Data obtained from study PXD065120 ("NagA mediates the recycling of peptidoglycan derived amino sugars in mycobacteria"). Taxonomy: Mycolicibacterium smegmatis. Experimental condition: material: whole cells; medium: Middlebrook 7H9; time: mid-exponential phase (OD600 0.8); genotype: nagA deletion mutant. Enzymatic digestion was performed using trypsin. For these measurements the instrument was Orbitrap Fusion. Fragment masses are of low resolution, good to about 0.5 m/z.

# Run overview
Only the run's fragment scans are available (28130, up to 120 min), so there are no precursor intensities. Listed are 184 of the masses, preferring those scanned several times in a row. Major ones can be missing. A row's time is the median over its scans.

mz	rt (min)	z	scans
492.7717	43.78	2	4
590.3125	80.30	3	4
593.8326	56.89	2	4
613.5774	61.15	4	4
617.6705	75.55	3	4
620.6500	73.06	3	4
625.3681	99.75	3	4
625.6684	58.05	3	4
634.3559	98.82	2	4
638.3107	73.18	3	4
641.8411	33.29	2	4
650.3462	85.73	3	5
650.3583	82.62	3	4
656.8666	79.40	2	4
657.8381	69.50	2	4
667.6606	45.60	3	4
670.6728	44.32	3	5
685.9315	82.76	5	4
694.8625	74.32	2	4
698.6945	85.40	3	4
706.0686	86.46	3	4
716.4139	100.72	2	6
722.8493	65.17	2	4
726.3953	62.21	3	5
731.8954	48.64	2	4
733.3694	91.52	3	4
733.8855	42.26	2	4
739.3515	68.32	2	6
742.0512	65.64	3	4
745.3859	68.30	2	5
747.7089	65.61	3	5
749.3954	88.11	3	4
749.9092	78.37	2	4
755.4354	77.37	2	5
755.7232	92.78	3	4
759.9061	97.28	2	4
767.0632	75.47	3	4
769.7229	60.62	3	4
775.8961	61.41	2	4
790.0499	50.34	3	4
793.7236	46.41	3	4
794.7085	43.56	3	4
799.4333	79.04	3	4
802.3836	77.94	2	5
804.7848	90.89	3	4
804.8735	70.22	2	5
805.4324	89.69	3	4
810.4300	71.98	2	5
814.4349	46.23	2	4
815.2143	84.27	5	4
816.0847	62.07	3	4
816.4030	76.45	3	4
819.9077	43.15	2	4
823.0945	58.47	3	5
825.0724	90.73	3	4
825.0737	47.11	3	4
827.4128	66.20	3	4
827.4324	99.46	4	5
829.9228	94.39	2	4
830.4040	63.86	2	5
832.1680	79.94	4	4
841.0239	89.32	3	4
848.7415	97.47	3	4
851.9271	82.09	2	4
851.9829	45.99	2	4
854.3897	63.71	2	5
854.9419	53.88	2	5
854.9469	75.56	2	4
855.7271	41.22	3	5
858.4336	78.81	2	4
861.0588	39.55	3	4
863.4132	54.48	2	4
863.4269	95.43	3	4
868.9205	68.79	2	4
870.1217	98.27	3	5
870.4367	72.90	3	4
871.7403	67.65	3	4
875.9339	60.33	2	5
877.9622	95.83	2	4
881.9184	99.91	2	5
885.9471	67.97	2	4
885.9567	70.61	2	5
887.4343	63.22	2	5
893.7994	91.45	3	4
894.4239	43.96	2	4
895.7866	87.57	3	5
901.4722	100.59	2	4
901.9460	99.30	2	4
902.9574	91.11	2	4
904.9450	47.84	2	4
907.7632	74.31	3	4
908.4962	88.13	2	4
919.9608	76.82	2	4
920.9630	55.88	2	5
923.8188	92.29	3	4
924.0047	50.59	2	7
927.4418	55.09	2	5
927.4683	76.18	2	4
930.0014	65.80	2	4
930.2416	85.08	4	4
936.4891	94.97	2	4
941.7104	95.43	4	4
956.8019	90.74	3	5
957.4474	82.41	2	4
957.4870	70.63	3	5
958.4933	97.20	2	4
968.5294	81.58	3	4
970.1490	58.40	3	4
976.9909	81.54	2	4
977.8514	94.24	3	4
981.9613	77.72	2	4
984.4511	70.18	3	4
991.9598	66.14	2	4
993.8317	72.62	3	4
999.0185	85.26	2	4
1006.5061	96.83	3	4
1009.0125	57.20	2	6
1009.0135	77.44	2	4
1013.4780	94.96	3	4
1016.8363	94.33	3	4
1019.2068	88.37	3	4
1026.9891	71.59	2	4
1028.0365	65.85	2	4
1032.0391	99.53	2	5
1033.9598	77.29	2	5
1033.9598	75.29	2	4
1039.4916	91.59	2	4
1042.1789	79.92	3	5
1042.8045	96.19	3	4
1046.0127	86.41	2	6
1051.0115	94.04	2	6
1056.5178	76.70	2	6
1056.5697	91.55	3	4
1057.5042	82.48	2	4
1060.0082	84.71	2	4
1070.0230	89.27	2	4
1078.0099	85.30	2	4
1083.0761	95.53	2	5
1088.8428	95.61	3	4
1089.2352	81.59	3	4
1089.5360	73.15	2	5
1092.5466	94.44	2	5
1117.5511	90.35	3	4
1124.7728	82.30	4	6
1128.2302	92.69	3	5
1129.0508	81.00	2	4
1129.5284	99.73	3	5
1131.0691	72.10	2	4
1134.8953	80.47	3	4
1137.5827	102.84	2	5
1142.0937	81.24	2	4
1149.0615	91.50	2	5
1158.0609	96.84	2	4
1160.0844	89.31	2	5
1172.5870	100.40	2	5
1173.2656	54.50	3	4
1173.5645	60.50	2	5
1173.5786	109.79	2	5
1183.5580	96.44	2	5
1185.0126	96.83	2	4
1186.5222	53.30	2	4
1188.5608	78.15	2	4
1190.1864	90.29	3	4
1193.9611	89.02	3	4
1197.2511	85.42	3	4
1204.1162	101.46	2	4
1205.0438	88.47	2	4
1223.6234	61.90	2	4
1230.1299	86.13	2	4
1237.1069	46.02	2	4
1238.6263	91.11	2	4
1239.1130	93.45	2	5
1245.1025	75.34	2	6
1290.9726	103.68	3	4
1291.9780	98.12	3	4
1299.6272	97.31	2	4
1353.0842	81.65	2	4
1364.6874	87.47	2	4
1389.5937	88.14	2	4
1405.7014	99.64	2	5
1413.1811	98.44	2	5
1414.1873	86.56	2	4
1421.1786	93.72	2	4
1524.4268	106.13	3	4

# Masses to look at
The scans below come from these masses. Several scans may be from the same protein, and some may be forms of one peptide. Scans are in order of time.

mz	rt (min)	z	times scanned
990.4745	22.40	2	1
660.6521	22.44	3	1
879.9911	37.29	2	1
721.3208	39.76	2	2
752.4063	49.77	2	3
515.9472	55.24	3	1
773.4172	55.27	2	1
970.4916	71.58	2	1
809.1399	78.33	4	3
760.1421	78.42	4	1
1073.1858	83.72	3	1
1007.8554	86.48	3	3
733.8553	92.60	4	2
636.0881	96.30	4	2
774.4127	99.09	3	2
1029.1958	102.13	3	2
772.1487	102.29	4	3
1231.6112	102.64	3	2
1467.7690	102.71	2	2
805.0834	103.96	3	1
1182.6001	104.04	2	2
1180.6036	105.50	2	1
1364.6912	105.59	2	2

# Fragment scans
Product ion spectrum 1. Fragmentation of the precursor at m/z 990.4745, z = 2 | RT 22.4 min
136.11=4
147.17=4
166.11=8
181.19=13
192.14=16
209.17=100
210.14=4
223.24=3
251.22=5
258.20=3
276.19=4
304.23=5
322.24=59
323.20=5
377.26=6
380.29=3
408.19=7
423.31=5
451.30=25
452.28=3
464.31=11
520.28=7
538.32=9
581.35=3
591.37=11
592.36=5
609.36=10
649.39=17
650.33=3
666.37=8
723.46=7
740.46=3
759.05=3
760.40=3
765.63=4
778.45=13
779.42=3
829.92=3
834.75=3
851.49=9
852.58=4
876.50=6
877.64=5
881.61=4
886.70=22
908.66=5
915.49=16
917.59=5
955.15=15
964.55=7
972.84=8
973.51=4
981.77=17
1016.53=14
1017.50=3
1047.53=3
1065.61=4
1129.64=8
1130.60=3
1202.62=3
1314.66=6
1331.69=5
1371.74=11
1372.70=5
What it could be:
  AHLESAGGQLTHEGQSTEK (99%)
Source protein: DNA protection during starvation protein (dps, A0R692)
Fragment matches:
147.17  y1+
181.19  a2+
192.14  b2-NH3+
209.17  b2+
258.20  y2-H2O+
276.19  y2+
304.23  b3-H2O+
322.24  b3+
377.26  y3+
423.31  a4+
451.30  b4+
452.28  b4+ iso1
464.31  y4+
520.28  b5-H2O+
538.32  b5+
581.35  a6+
591.37  b6-H2O+
609.36  b6+
649.39  y6+
650.33  y6+ iso1
666.37  b7+
723.46  b8+
760.40  y7-H2O+
778.45  y7+
779.42  y7+ iso1
829.92  y16++
851.49  b9+
852.58  b9+ iso1
886.70  y17++
915.49  y8+
955.15  y18++
964.55  b10+
981.77  precursor-H2O++
1016.53  y9+
1017.50  y9+ iso1
1047.53  b11-H2O+
1065.61  b11+
1129.64  y10+
1130.60  y10+ iso1
1202.62  b12+
1331.69  b13+
1371.74  y13+
1372.70  y13+ iso1

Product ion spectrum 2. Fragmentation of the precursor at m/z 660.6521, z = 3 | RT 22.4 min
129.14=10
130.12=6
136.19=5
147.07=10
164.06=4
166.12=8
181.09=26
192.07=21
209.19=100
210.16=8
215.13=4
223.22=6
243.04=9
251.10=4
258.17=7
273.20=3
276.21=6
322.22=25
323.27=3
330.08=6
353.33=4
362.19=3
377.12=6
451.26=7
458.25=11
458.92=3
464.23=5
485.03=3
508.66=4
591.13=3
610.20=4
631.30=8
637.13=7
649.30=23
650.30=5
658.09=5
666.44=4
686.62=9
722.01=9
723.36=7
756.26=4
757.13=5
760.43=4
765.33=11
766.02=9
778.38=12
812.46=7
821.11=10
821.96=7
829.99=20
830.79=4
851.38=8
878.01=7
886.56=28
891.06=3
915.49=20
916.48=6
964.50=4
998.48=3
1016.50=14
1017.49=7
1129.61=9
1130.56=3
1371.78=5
Same neutral mass as scan 1, at another charge and at about the same time. Shared peaks include scan 1's y4+, y6+, y7+, y8+, y9+, y10+, y16++ and y17++.
What it could be:
  AHLESAGGQLTHEGQSTEK (99%)
Source protein: DNA protection during starvation protein (dps, A0R692)
Fragment matches:
129.14  y1-H2O+
147.07  y1+
181.09  a2+
192.07  b2-NH3+
209.19  b2+
258.17  y2-H2O+
276.21  y2+
322.22  b3+
362.19  b8++
451.26  b4+
458.25  y8++ or y13+++
464.23  y4+
631.30  y6-H2O+
649.30  y6+
650.30  y6+ iso1
686.62  y13++
722.01  y14++
723.36  b8+
760.43  y7-H2O+
765.33  y15++
778.38  y7+
821.11  y16-H2O++
829.99  y16++
851.38  b9+
886.56  y17++
915.49  y8+
916.48  y8+ iso1
964.50  b10+
998.48  y9-H2O+
1016.50  y9+
1017.49  y9+ iso1
1129.61  y10+
1130.56  y10+ iso1

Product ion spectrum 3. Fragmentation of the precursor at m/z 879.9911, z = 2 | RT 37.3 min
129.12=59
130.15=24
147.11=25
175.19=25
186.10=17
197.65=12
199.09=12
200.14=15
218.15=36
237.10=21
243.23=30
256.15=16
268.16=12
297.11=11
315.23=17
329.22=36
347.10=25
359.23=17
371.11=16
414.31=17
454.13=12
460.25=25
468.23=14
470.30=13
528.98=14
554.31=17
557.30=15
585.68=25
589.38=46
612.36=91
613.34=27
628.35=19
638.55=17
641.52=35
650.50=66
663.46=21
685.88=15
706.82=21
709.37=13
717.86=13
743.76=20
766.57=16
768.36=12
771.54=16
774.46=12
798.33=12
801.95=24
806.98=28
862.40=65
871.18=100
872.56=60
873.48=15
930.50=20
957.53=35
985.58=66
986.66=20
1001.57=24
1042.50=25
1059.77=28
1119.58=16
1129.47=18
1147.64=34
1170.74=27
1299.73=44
What it could be:
  VRDLQPYIGKEIEAK (99%)
Source protein: Small ribosomal subunit protein bS1 (rpsA, A0QYY6)
Fragment matches:
129.12  y1-H2O+
147.11  y1+
200.14  y2-H2O+
218.15  y2+
256.15  b2+
329.22  y3-H2O+
347.10  y3+
371.11  b3+
460.25  y4+
589.38  y5+
612.36  b5+
613.34  b5+ iso1
638.55  y11++
650.50  b11++
709.37  b6+
771.54  b13++
774.46  y7+
806.98  b14++
871.18  precursor-H2O++
872.56  b7+
873.48  b7+ iso1
985.58  b8+
986.66  b8+ iso1
1042.50  b9+
1147.64  y10+
1170.74  b10+
1299.73  b11+

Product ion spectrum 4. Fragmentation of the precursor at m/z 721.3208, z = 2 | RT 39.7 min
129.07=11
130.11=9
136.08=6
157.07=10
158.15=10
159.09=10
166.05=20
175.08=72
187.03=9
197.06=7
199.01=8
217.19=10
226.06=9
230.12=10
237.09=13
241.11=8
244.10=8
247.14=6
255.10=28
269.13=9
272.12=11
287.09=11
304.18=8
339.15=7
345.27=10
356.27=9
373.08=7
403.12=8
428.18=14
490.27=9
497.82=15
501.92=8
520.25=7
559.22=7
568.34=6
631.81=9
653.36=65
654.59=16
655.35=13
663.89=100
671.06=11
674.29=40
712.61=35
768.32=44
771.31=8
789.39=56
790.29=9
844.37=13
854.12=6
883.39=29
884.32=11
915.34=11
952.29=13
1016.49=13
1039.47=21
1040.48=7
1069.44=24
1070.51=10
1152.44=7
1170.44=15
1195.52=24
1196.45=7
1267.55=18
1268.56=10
What it could be:
  DRTWDDYSVER (99%)
Source protein: DNA protection during starvation protein (dps, A0R692)
Fragment matches:
136.08  imm Y
157.07  y1-H2O+
159.09  imm W
175.08  y1+
244.10  a2+
255.10  b2-NH3+
272.12  b2+
287.09  y2-NH3+
304.18  y2+
345.27  a3+
356.27  b3-NH3+
373.08  b3+
403.12  y3+
490.27  y4+
520.25  b8++
559.22  b4+
653.36  y5+
663.89  y10++
674.29  b5+
712.61  precursor-H2O++
768.32  y6+
771.31  b6-H2O+
789.39  b6+
790.29  b6+ iso1
883.39  y7+
884.32  y7+ iso1
952.29  b7+
1039.47  b8+
1040.48  b8+ iso1
1069.44  y8+
1070.51  y8+ iso1
1152.44  y9-H2O+
1170.44  y9+
1267.55  b10+
1268.56  b10+ iso1

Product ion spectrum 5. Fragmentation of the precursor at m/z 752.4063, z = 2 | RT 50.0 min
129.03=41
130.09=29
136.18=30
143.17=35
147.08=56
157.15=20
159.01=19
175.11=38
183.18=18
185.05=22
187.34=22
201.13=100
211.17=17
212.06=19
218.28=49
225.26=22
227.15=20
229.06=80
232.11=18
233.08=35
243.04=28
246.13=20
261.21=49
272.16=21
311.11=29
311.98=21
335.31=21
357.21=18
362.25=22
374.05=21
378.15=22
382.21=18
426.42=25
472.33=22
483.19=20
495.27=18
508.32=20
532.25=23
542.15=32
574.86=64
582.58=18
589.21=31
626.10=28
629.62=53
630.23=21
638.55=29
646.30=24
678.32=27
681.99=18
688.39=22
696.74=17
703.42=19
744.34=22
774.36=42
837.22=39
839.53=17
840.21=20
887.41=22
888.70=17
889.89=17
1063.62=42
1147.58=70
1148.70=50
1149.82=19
Against scan 3, the neutral mass is about 255.17 Da lighter. Recurring here: that scan's y1+, y2+, y5+, y7+, y10+ and y11++. Moved by the same mass: that scan's b5+ to 357.21 (b3+ here).
What it could be:
  DLQPYIGKEIEAK (99%)
Source protein: Small ribosomal subunit protein bS1 (rpsA, A0QYY6)
Fragment matches:
129.03  y1-H2O+
147.08  y1+
201.13  a2+
218.28  y2+
229.06  b2+
357.21  b3+
589.21  y5+
638.55  y11++
774.36  y7+
887.41  y8+
1147.58  y10+
1148.70  y10+ iso1

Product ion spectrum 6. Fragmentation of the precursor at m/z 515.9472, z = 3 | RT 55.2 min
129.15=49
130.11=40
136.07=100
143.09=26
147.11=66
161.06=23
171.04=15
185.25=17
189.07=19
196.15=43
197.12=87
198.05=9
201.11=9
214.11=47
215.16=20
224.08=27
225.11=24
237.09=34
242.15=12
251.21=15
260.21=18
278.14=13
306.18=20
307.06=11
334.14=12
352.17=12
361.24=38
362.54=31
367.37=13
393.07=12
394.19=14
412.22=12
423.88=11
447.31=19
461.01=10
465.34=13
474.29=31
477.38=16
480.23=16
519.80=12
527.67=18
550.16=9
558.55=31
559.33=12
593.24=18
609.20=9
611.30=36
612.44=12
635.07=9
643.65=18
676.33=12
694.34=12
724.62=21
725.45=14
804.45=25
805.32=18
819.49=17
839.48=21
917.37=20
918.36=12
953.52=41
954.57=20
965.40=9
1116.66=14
What it could be:
  QLSTYNDLHLTLK (99%)
Source protein: DNA protection during starvation protein (dps, A0R692)
Fragment matches:
129.15  y1-H2O+
136.07  imm Y
147.11  y1+
214.11  a2+
224.08  b2-H2O+
260.21  y2+
306.18  y5++
361.24  y3+
362.54  y6++
474.29  y4+
477.38  y8++
558.55  y9++
593.24  b5+ or b10++
609.20  y10++
611.30  y5+
612.44  y5+ iso1
839.48  y7+
917.37  b8-H2O+
918.36  b8-H2O+ iso1
953.52  y8+
954.57  y8+ iso1
1116.66  y9+

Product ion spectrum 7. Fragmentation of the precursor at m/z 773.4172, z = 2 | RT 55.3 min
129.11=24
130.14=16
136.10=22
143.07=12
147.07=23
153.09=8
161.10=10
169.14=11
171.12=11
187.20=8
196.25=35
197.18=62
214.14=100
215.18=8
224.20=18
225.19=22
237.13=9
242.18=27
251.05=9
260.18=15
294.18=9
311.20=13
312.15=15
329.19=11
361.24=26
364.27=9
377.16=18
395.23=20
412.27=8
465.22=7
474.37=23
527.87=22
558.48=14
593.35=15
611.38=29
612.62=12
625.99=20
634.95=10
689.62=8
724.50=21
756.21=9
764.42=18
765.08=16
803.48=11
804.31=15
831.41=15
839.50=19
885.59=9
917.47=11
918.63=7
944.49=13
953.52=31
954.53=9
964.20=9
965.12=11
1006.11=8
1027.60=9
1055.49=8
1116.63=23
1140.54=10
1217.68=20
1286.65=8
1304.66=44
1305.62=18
The same neutral mass as scan 6, at another charge and at about the same time. Shared peaks include scan 6's y1+, y2+, y3+, y4+, y5+, y7+, y8+ and y9+.
What it could be:
  QLSTYNDLHLTLK (99%)
Source protein: DNA protection during starvation protein (dps, A0R692)
Fragment matches:
129.11  y1-H2O+
136.10  imm Y
147.07  y1+
214.14  a2+
224.20  b2-H2O+
225.19  b2-NH3+
242.18  b2+
260.18  y2+
311.20  b3-H2O+
312.15  b3-NH3+
329.19  b3+
361.24  y3+
412.27  b4-H2O+
474.37  y4+
593.35  b5+ or y5-H2O+
611.38  y5+
724.50  y6+
764.42  precursor-H2O++
804.31  b7-H2O+
839.50  y7+
917.47  b8-H2O+
918.63  b8-H2O+ iso1
953.52  y8+
954.53  y8+ iso1
1055.49  b9-NH3+
1116.63  y9+
1217.68  y10+
1286.65  b11+
1304.66  y11+
1305.62  y11+ iso1

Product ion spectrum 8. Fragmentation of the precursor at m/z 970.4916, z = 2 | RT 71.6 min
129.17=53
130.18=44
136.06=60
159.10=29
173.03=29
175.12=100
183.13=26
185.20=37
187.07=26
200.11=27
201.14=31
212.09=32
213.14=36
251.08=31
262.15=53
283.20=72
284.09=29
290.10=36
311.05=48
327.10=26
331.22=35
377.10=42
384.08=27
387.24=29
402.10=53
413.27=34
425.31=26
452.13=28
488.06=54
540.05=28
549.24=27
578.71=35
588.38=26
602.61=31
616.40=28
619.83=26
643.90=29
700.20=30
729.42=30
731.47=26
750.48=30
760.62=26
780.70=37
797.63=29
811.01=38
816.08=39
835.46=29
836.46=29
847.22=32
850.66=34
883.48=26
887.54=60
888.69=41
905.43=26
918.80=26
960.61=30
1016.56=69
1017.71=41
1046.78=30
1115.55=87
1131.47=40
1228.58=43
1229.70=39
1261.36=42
What it could be:
  YFNDGDIVEGTIVKVDR (99%)
Source protein: Small ribosomal subunit protein bS1 (rpsA, A0QYY6)
Fragment matches:
175.12  y1+
283.20  a2+
290.10  y2+
311.05  b2+
425.31  b3+
540.05  b4+
549.24  y10-H2O++
616.40  y5+
729.42  y6+
883.48  b16++
887.54  y8+
888.69  y8+ iso1
1016.56  y9+
1017.71  y9+ iso1
1115.55  y10+
1228.58  y11+
1229.70  y11+ iso1

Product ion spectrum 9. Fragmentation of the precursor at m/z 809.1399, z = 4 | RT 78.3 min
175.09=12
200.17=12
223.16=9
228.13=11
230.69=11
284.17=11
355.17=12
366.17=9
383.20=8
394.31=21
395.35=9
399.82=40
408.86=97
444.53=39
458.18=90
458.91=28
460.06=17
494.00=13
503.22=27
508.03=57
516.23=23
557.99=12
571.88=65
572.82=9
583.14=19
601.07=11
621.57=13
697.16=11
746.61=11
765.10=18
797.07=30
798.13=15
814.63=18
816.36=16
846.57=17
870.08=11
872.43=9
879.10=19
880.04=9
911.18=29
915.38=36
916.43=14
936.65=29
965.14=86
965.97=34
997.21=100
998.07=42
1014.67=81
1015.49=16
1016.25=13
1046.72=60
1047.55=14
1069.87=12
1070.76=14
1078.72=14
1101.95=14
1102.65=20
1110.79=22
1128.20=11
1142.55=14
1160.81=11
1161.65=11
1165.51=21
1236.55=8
What it could be:
  HIDHPSEVVQVGDEVTVEVLDVDM[Oxidation]DRER (99%)
Source protein: Small ribosomal subunit protein bS1 (rpsA, A0QYY6)
Fragment matches:
175.09  y1+
223.16  a2+
230.69  y3++
366.17  b3+
408.86  b7++
458.18  b8++
503.22  b4+
508.03  b9++
571.88  b10++
621.57  b11++
697.16  y11++
746.61  y12++
797.07  y13++
816.36  b7+
846.57  y14++
879.10  y23+++
911.18  y15++
915.38  b8+
916.43  b8+ iso1
936.65  y7+
997.21  y17++
1014.67  b9+
1015.49  b9+ iso1
1046.72  y18++
1110.79  y19++
1142.55  b10+

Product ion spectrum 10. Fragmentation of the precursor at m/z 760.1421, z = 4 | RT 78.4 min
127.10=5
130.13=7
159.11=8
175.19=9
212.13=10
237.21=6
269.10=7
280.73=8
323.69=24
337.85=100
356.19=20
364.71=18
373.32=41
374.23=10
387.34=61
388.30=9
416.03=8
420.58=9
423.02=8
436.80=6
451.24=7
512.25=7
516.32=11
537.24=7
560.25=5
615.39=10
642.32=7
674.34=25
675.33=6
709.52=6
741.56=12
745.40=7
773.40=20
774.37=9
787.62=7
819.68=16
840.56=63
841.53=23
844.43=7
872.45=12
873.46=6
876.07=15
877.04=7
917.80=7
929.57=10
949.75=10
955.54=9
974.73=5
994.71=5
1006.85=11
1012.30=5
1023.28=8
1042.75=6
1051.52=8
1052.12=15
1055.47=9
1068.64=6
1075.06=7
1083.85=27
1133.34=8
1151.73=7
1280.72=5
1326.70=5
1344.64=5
What it could be:
  HVHWNVVGPNFIGVHEM[Oxidation]IDPQVELVR (99%)
Source protein: DNA protection during starvation protein (dps, A0R692)
Fragment matches:
159.11  imm W
175.19  y1+
237.21  b2+
280.73  b4++
337.85  b5++
356.19  b3-H2O+
387.34  y3+
388.30  y3+ iso1
436.80  b7++
516.32  y4+
560.25  b4+
615.39  y5+
674.34  b5+
675.33  b5+ iso1
741.56  y12++
745.40  a6+
773.40  b6+
774.37  b6+ iso1
819.68  y14++
840.56  y7+
841.53  y7+ iso1
872.45  b7+
873.46  b7+ iso1
876.07  y15++
929.57  b8+
949.75  y16++
955.54  y8+
1006.85  y17++
1051.52  y9-NH3+
1055.47  y18++
1068.64  y9+
1083.85  y19++
1133.34  y20++
1344.64  y11+

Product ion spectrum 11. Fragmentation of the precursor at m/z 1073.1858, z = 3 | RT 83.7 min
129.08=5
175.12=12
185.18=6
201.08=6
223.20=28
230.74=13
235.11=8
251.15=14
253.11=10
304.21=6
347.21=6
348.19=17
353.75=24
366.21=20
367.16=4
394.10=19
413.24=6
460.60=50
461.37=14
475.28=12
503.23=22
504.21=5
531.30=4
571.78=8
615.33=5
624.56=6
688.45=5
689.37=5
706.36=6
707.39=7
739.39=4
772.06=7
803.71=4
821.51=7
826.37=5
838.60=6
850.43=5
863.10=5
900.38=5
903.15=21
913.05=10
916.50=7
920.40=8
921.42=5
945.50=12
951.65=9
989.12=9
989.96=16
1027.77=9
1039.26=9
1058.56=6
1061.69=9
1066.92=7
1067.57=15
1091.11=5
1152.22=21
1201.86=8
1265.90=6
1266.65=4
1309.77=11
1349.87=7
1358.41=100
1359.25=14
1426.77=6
Against scan 9, this peptide measures about 15.99 Da lighter. The peaks in common include scan 9's b3+, b4+, b10++, y1+ and y3++. Moved by the same mass, divided by the ion's charge: scan 9's y7+ to 920.40, y15++ to 903.15, y17++ to 989.12.
What it could be:
  HIDHPSEVVQVGDEVTVEVLDVDMDRER (99%)
Source protein: Small ribosomal subunit protein bS1 (rpsA, A0QYY6)
Fragment matches:
175.12  y1+
223.20  a2+
230.74  y3++
251.15  b2+
304.21  y2+
348.19  b3-H2O+
353.75  y5++
366.21  b3+
367.16  b3+ iso1
460.60  y7++
475.28  a4+
503.23  b4+
504.21  b4+ iso1
571.78  b10++
706.36  y5+
707.39  b13++
772.06  b14++
863.10  b16-H2O++
903.15  y15++
920.40  y7+
951.65  y16-H2O++ or y25+++
989.12  y17++
989.96  y26+++
1027.77  y27+++
1067.57  precursor-H2O+++
1152.22  y20++
1201.86  y21++
1309.77  y23++
1358.41  y24++
1426.77  y25++

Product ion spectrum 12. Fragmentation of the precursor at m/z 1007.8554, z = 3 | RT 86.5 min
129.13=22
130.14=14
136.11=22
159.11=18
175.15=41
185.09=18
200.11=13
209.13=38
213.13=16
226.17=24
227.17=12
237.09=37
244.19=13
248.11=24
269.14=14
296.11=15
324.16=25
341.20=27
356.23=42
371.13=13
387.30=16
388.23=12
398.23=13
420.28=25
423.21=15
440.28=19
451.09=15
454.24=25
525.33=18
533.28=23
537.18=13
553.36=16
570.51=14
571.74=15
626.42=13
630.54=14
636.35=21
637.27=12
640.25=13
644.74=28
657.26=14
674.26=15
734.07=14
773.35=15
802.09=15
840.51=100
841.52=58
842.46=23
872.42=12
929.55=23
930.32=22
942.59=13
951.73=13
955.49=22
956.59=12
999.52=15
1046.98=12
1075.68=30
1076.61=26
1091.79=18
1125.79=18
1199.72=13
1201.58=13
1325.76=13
Compared with scan 10, this peptide measures about 15.99 Da lighter. The peaks in common include scan 10's b5+, b6+, b7+, b8+, y1+, y3+, y7+ and y8+. Moved by the same mass, divided by the ion's charge: scan 10's y18++ to 1046.98, y19++ to 1075.68.
What it could be:
  HVHWNVVGPNFIGVHEMIDPQVELVR (90%)
Source protein: DNA protection during starvation protein (dps, A0R692)
Fragment matches:
159.11  imm W
175.15  y1+
209.13  a2+
237.09  b2+
356.23  b3-H2O+
387.30  y3+
657.26  b5-NH3+
674.26  b5+
773.35  b6+
840.51  y7+
841.52  y7+ iso1
872.42  b7+
929.55  b8+
955.49  y8+
956.59  y8+ iso1
1046.98  y18++
1075.68  y19++
1091.79  b19++
1199.72  y10+

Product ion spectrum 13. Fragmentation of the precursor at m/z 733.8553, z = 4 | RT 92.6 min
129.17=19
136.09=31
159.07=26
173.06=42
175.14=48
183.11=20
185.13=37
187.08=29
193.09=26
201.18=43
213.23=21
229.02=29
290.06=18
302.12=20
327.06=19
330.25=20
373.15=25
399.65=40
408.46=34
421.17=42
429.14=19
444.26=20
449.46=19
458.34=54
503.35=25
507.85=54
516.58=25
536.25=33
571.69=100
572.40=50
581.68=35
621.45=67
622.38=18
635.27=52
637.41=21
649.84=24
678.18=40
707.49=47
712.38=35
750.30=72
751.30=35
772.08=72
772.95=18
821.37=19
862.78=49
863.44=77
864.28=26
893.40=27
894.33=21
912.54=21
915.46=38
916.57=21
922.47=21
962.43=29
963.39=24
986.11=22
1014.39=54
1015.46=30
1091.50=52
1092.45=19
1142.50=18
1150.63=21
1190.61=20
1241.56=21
Relative to scan 11, this peptide measures about 285.14 Da lighter. The peaks in common include scan 11's b4+, b10++, b13++, b14++ and y1+. Moved by the same mass: scan 11's y5+ to 421.17 (y3+ here), y7+ to 635.27 (y5+ here).
What it could be:
  HIDHPSEVVQVGDEVTVEVLDVDMDR (99%)
Source protein: Small ribosomal subunit protein bS1 (rpsA, A0QYY6)
Fragment matches:
175.14  y1+
290.06  y2+
421.17  y3+
458.34  b8++
503.35  b4+
507.85  b9++
536.25  y4+
571.69  b10++
581.68  b16+++
621.45  b11++
635.27  y5+
649.84  b12++
707.49  b13++
750.30  y6+
751.30  y6+ iso1
772.08  b14++
821.37  b15++
863.44  y7+
864.28  y7+ iso1
912.54  b17-H2O++
915.46  b8+
916.57  b8+ iso1
962.43  y8+
986.11  b18++
1014.39  b9+
1015.46  b9+ iso1
1091.50  y9+
1092.45  y9+ iso1
1142.50  b10+
1190.61  y10+
1241.56  b11+

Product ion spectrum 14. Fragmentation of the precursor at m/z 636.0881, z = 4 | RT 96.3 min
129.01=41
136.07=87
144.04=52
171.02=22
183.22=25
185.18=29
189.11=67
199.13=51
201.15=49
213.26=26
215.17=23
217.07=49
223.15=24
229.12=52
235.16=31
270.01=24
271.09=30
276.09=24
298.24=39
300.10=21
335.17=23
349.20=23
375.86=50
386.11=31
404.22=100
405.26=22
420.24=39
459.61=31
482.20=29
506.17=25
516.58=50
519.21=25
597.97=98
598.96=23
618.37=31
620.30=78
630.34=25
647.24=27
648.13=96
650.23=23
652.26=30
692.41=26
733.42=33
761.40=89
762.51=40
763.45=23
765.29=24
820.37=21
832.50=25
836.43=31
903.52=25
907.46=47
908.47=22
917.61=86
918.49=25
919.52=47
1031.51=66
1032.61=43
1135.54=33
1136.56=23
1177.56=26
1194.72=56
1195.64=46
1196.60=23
What it could be:
  DTVQAHLAALDLVYNGVIEDTRK (99%)
Source protein: DNA protection during starvation protein (dps, A0R692)
Fragment matches:
136.07  imm Y
189.11  a2+
217.07  b2+
404.22  y3+
405.26  y3+ iso1
519.21  y4+
597.97  y10++
630.34  y5-H2O+
647.24  y11++
652.26  b6+
761.40  y6+
762.51  y6+ iso1
765.29  b7+
832.50  b16-H2O++
836.43  b8+
907.46  b9+
908.47  b9+ iso1
917.61  y8+
918.49  y8+ iso1
1031.51  y9+
1032.61  y9+ iso1
1135.54  b11+
1136.56  b11+ iso1
1177.56  y10-NH3+
1194.72  y10+
1195.64  y10+ iso1

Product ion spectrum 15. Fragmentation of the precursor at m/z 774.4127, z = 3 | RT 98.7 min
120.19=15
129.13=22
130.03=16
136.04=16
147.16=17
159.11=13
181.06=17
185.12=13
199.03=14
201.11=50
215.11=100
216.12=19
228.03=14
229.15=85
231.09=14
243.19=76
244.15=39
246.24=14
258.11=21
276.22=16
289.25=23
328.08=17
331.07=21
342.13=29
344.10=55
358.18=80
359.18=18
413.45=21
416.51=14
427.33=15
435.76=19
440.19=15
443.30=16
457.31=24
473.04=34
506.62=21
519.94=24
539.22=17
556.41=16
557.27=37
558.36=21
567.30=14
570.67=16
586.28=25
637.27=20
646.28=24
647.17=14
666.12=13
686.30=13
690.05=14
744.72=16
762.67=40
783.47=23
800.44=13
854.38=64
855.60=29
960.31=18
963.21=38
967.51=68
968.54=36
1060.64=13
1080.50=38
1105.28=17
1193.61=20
What it could be:
  LEDLDLVSQDLLIAHAGELEK (99%)
Source protein: DNA protection during starvation protein (dps, A0R692)
Fragment matches:
129.13  y1-H2O+
147.16  y1+
215.11  a2+
243.19  b2+
258.11  y2-H2O+
276.22  y2+
358.18  b3+
359.18  b3+ iso1
443.30  a4+ or b8++
586.28  b5+
646.28  y6+
762.67  y14++
783.47  y7+
854.38  y8+
967.51  y9+
968.54  y9+ iso1
1080.50  y10+
1193.61  y11+

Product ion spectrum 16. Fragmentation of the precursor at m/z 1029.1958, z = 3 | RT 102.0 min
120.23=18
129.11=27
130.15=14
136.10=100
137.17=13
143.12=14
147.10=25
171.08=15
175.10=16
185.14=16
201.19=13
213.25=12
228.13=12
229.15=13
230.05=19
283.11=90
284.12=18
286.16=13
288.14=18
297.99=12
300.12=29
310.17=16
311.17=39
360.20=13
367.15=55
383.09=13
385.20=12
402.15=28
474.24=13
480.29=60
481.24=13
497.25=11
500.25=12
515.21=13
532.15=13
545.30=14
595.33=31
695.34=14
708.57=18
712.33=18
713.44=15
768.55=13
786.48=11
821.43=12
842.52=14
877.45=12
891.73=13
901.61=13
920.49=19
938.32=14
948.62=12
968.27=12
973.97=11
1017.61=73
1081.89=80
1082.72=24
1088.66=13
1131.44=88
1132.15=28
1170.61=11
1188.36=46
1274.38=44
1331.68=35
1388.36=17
What it could be:
  YFNDGDIVEGTIVKVDRDEVLLDIGYK (99%)
Source protein: Small ribosomal subunit protein bS1 (rpsA, A0QYY6)
Fragment matches:
120.23  imm F
129.11  y1-H2O+
136.10  imm Y
147.10  y1+
213.25  b3++
283.11  a2+
310.17  y2+
311.17  b2+
367.15  y3+
480.29  y4+
481.24  y4+ iso1
595.33  y5+
695.34  b6-NH3+
712.33  b6+ or b13++
821.43  y7+
920.49  y8+
938.32  y16++
1081.89  y19++
1131.44  y20++
1331.68  y24++
1388.36  y25++

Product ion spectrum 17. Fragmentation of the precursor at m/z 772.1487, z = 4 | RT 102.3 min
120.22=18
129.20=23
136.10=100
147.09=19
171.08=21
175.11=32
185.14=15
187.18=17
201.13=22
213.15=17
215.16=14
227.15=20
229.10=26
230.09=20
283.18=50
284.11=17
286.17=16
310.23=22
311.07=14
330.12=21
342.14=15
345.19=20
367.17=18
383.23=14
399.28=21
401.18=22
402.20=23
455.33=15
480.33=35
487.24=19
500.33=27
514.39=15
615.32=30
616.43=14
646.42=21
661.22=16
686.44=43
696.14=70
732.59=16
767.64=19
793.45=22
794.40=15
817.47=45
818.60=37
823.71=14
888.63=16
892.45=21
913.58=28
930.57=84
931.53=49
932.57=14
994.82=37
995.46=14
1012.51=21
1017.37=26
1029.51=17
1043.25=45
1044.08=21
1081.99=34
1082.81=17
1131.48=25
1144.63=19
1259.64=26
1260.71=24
The same neutral mass as scan 16, at another charge and at about the same time. Shared peaks include that scan's y1+, y2+, y3+, y4+, y19++ and y20++.
What it could be:
  YFNDGDIVEGTIVKVDRDEVLLDIGYK (90%)
Source protein: Small ribosomal subunit protein bS1 (rpsA, A0QYY6)
Fragment matches:
120.22  imm F
129.20  y1-H2O+
136.10  imm Y
147.09  y1+
283.18  a2+
310.23  y2+
367.17  y3+
480.33  y4+
1017.37  y18++
1081.99  y19++
1131.48  y20++

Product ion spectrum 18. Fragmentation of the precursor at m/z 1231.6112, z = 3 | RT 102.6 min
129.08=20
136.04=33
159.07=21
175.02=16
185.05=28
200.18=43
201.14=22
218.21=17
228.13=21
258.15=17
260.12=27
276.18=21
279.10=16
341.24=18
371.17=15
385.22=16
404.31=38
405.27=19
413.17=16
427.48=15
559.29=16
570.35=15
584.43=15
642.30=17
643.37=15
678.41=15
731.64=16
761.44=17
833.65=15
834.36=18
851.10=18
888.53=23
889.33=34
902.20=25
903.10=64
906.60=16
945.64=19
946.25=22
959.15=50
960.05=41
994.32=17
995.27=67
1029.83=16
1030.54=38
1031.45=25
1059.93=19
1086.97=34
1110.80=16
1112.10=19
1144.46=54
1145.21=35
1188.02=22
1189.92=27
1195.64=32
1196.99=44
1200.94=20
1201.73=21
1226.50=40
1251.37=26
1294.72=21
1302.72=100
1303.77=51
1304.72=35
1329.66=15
What it could be:
  TWDDYSVERDTVQAHLAALDLVYNGVIEDTRK (90%)
Source protein: DNA protection during starvation protein (dps, A0R692)
Fragment matches:
129.08  y1-H2O+
136.04  imm Y
159.07  imm W
260.12  a2+ or y4++
404.31  y3+
761.44  y6+
889.33  y16++
945.64  y17++
959.15  b16++
994.32  b17++
1029.83  b18++
1086.97  b19++
1144.46  b20++
1200.94  b21++

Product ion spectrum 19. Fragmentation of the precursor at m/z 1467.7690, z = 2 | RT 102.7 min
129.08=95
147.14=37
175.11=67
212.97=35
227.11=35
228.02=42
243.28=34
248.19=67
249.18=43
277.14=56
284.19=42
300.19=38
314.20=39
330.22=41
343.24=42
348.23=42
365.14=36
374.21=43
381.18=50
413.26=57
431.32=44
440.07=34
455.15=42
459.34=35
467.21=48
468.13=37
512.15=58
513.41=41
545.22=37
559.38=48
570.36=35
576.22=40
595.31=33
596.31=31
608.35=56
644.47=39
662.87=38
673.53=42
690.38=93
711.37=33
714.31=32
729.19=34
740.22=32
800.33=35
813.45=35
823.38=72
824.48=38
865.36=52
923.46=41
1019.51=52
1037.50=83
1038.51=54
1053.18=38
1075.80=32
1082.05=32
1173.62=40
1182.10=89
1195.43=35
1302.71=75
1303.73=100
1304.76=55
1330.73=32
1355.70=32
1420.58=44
What it could be:
  ELSIKHDVDPNEVVSVGDEVEALVLTK (90%)
Source protein: Small ribosomal subunit protein bS1 (rpsA, A0QYY6)
Fragment matches:
129.08  y1-H2O+
147.14  y1+
243.28  b2+
248.19  y2+
330.22  b3+
644.47  y6+
690.38  b6-H2O+
823.38  b7+
824.48  b7+ iso1
1019.51  b9-H2O+
1037.50  b9+
1038.51  b9+ iso1
1173.62  y11+

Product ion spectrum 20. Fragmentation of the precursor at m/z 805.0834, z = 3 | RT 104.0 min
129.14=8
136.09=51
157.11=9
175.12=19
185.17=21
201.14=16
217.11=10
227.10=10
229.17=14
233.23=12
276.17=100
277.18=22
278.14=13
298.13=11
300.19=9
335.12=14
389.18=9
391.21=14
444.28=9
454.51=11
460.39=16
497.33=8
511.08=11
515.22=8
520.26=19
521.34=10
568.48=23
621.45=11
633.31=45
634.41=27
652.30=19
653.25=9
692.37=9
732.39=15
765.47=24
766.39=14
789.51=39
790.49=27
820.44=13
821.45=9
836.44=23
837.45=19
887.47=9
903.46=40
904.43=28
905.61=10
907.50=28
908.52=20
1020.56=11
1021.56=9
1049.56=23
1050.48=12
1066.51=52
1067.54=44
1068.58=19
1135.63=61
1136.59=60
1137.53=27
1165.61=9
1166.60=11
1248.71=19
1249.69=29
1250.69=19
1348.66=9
Compared with scan 14, this peptide measures about 128.09 Da lighter. Recurring here: that scan's b2+, b6+, b7+, b8+, b9+ and b11+. Shifted by that mass: that scan's y3+ to 276.17 (y2+ here), y4+ to 391.21 (y3+ here), y6+ to 633.31 (y5+ here), y9+ to 903.46 (y8+ here), y10+ to 1066.51 (y9+ here).
What it could be:
  DTVQAHLAALDLVYNGVIEDTR (99%)
Source protein: DNA protection during starvation protein (dps, A0R692)
Fragment matches:
136.09  imm Y
157.11  y1-H2O+
175.12  y1+
217.11  b2+
276.17  y2+
298.13  b3-H2O+
391.21  y3+
444.28  b4+
454.51  b9++
497.33  b5-H2O+
511.08  b10++
515.22  b5+
520.26  y4+
568.48  b11++
633.31  y5+
652.30  b6+
653.25  b6+ iso1
732.39  y6+
765.47  b7+
766.39  b7+ iso1
789.51  y7+ or y14++
836.44  b8+
903.46  y8+
904.43  y8+ iso1
907.50  b9+
908.52  b9+ iso1
1020.56  b10+
1021.56  b10+ iso1
1049.56  y19++ or y9-NH3+
1066.51  y9+
1067.54  y9+ iso1
1135.63  b11+
1165.61  y10+
1248.71  b12+

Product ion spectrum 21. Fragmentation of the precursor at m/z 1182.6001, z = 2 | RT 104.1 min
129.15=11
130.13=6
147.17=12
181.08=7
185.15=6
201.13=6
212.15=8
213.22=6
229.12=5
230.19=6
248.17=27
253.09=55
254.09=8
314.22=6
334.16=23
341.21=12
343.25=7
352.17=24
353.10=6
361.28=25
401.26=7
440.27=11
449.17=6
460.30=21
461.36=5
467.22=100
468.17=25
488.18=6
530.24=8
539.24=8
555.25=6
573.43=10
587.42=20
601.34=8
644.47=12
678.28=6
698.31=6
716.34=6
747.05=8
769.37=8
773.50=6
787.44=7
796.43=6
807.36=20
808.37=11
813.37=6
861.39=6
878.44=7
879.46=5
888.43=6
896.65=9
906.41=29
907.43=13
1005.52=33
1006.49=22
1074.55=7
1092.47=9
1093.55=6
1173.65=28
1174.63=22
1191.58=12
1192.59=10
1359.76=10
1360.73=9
Against scan 19, the neutral mass is about 570.34 Da lighter. Recurring here: scan 19's y1+, y2+ and y6+. Shifted by that mass: that scan's b7+ to 253.09 (b2+ here), b9+ to 467.22 (b4+ here).
What it could be:
  HDVDPNEVVSVGDEVEALVLTK (99%)
Source protein: Small ribosomal subunit protein bS1 (rpsA, A0QYY6)
Fragment matches:
129.15  y1-H2O+
147.17  y1+
230.19  y2-H2O+
248.17  y2+
253.09  b2+
334.16  b3-H2O+
343.25  y3-H2O+
352.17  b3+
353.10  b3+ iso1
361.28  y3+
449.17  b4-H2O+
460.30  y4+
461.36  y4+ iso1
467.22  b4+
468.17  b4+ iso1
573.43  y5+
587.42  y11++ or b11-H2O++
644.47  y6+
678.28  b6+
773.50  y7+
796.43  b15++
807.36  b7+
808.37  b7+ iso1
878.44  a8+
888.43  b8-H2O+
896.65  b17++
906.41  b8+
907.43  b8+ iso1
1005.52  b9+
1006.49  b9+ iso1
1074.55  b10-H2O+
1092.47  b10+
1093.55  b10+ iso1
1191.58  b11+
1192.59  b11+ iso1
1359.76  y13+
1360.73  y13+ iso1

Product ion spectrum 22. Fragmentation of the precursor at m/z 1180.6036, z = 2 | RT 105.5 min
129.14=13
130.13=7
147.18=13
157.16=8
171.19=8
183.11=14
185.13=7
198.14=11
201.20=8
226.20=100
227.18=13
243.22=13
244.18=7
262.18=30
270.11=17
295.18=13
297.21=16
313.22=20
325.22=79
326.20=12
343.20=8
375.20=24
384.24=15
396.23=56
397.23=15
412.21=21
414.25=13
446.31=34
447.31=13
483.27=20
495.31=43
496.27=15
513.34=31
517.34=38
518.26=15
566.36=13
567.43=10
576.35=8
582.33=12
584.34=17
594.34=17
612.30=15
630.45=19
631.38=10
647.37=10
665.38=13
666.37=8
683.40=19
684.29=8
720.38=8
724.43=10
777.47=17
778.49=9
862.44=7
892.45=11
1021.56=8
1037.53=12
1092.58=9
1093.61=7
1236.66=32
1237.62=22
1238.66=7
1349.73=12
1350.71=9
What it could be:
  VTSPQVAVNDIGSAEDFLAAIDK (99%)
Source protein: Small ribosomal subunit protein bS1 (rpsA, A0QYY6)
Fragment matches:
129.14  y1-H2O+
147.18  y1+
183.11  b2-H2O+
201.20  b2+
262.18  y2+
270.11  b3-H2O+
375.20  y3+
446.31  y4+
447.31  y4+ iso1
495.31  b5-H2O+
513.34  b5+
517.34  y5+
518.26  y5+ iso1
584.34  a6+
594.34  b6-H2O+
612.30  b6+
630.45  y6+
631.38  y6+ iso1
665.38  b7-H2O+
683.40  b7+
684.29  b7+ iso1
777.47  y7+
778.49  y7+ iso1
892.45  y8+
1021.56  y9+
1092.58  y10+
1093.61  y10+ iso1
1236.66  y12+
1237.62  y12+ iso1
1349.73  y13+
1350.71  y13+ iso1

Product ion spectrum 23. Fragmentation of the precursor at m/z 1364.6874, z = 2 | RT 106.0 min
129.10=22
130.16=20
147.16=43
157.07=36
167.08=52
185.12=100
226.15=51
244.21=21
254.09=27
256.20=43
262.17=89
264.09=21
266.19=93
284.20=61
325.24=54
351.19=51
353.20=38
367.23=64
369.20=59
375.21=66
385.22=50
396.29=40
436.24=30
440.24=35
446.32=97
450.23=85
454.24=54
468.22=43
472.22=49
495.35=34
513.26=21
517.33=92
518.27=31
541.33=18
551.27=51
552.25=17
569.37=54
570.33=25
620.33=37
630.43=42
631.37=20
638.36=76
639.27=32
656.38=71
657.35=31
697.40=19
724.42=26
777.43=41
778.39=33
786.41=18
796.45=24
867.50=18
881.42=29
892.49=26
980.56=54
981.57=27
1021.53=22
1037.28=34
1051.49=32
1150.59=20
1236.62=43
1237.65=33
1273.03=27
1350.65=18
Compared with scan 22, this peptide measures about 368.17 Da heavier. Recurring here: that scan's y3+, y4+, y5+, y6+, y7+, y8+, y9+ and y12+. Moved by the same mass: that scan's b2+ to 569.37 (b6+ here), b5+ to 881.42 (b9+ here), b6+ to 980.56 (b10+ here), b7+ to 1051.49 (b11+ here).
What it could be:
  PSPSVTSPQVAVNDIGSAEDFLAAIDK (99%)
Source protein: Small ribosomal subunit protein bS1 (rpsA, A0QYY6)
Fragment matches:
129.10  y1-H2O+
147.16  y1+
157.07  a2+
167.08  b2-H2O+
185.12  b2+
244.21  y2-H2O+
254.09  a3+
262.17  y2+
264.09  b3-H2O+
351.19  b4-H2O+
369.20  b4+
375.21  y3+
440.24  a5+
446.32  y4+
450.23  b5-H2O+
468.22  b5+
517.33  y5+
518.27  y5+ iso1
541.33  a6+
551.27  b6-H2O+
552.25  b6-H2O+ iso1
569.37  b6+
570.33  b6+ iso1
630.43  y6+
631.37  y6+ iso1
638.36  b7-H2O+
639.27  b7-H2O+ iso1
656.38  b7+
657.35  b7+ iso1
777.43  y7+
881.42  b9+
892.49  y8+
980.56  b10+
981.57  b10+ iso1
1021.53  y9+
1037.28  y20++
1051.49  b11+
1150.59  b12+
1236.62  y12+
1237.65  y12+ iso1
1273.03  y25++

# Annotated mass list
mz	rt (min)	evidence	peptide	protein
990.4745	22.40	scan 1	AHLESAGGQLTHEGQSTEK	dps
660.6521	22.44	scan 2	AHLESAGGQLTHEGQSTEK	dps
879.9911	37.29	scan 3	VRDLQPYIGKEIEAK	rpsA
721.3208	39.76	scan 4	DRTWDDYSVER	dps
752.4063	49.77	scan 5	DLQPYIGKEIEAK	rpsA
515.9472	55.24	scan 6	QLSTYNDLHLTLK	dps
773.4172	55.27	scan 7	QLSTYNDLHLTLK	dps
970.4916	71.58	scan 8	YFNDGDIVEGTIVKVDR	rpsA
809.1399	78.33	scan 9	HIDHPSEVVQVGDEVTVEVLDVDM[Oxidation]DRER	rpsA
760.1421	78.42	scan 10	HVHWNVVGPNFIGVHEM[Oxidation]IDPQVELVR	dps
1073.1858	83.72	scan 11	HIDHPSEVVQVGDEVTVEVLDVDMDRER	rpsA
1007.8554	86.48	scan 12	HVHWNVVGPNFIGVHEMIDPQVELVR	dps
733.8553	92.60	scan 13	HIDHPSEVVQVGDEVTVEVLDVDMDR	rpsA
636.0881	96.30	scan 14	DTVQAHLAALDLVYNGVIEDTRK	dps
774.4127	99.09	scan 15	LEDLDLVSQDLLIAHAGELEK	dps
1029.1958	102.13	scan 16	YFNDGDIVEGTIVKVDRDEVLLDIGYK	rpsA
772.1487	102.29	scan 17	YFNDGDIVEGTIVKVDRDEVLLDIGYK	rpsA
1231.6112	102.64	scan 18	TWDDYSVERDTVQAHLAALDLVYNGVIEDTRK	dps
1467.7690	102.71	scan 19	ELSIKHDVDPNEVVSVGDEVEALVLTK	rpsA
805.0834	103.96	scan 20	DTVQAHLAALDLVYNGVIEDTR	dps
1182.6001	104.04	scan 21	HDVDPNEVVSVGDEVEALVLTK	rpsA
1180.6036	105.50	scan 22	VTSPQVAVNDIGSAEDFLAAIDK	rpsA
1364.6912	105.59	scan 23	PSPSVTSPQVAVNDIGSAEDFLAAIDK	rpsA

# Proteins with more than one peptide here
- Scans 1, 2, 4, 6, 7, 10, 12, 14, 15, 18 and 20: 8 peptides of DNA protection during starvation protein (dps, A0R692). These scans cover residues 24-62, 89-122, 127-147 and 154-172 of its 183 residues.
- Scans 3, 5, 8, 9, 11, 13, 16, 17, 19, 21, 22 and 23: 10 peptides of Small ribosomal subunit protein bS1 (rpsA, A0QYY6). These scans cover residues 2-28, 32-58, 67-93, 158-172 and 244-271 of its 479 residues.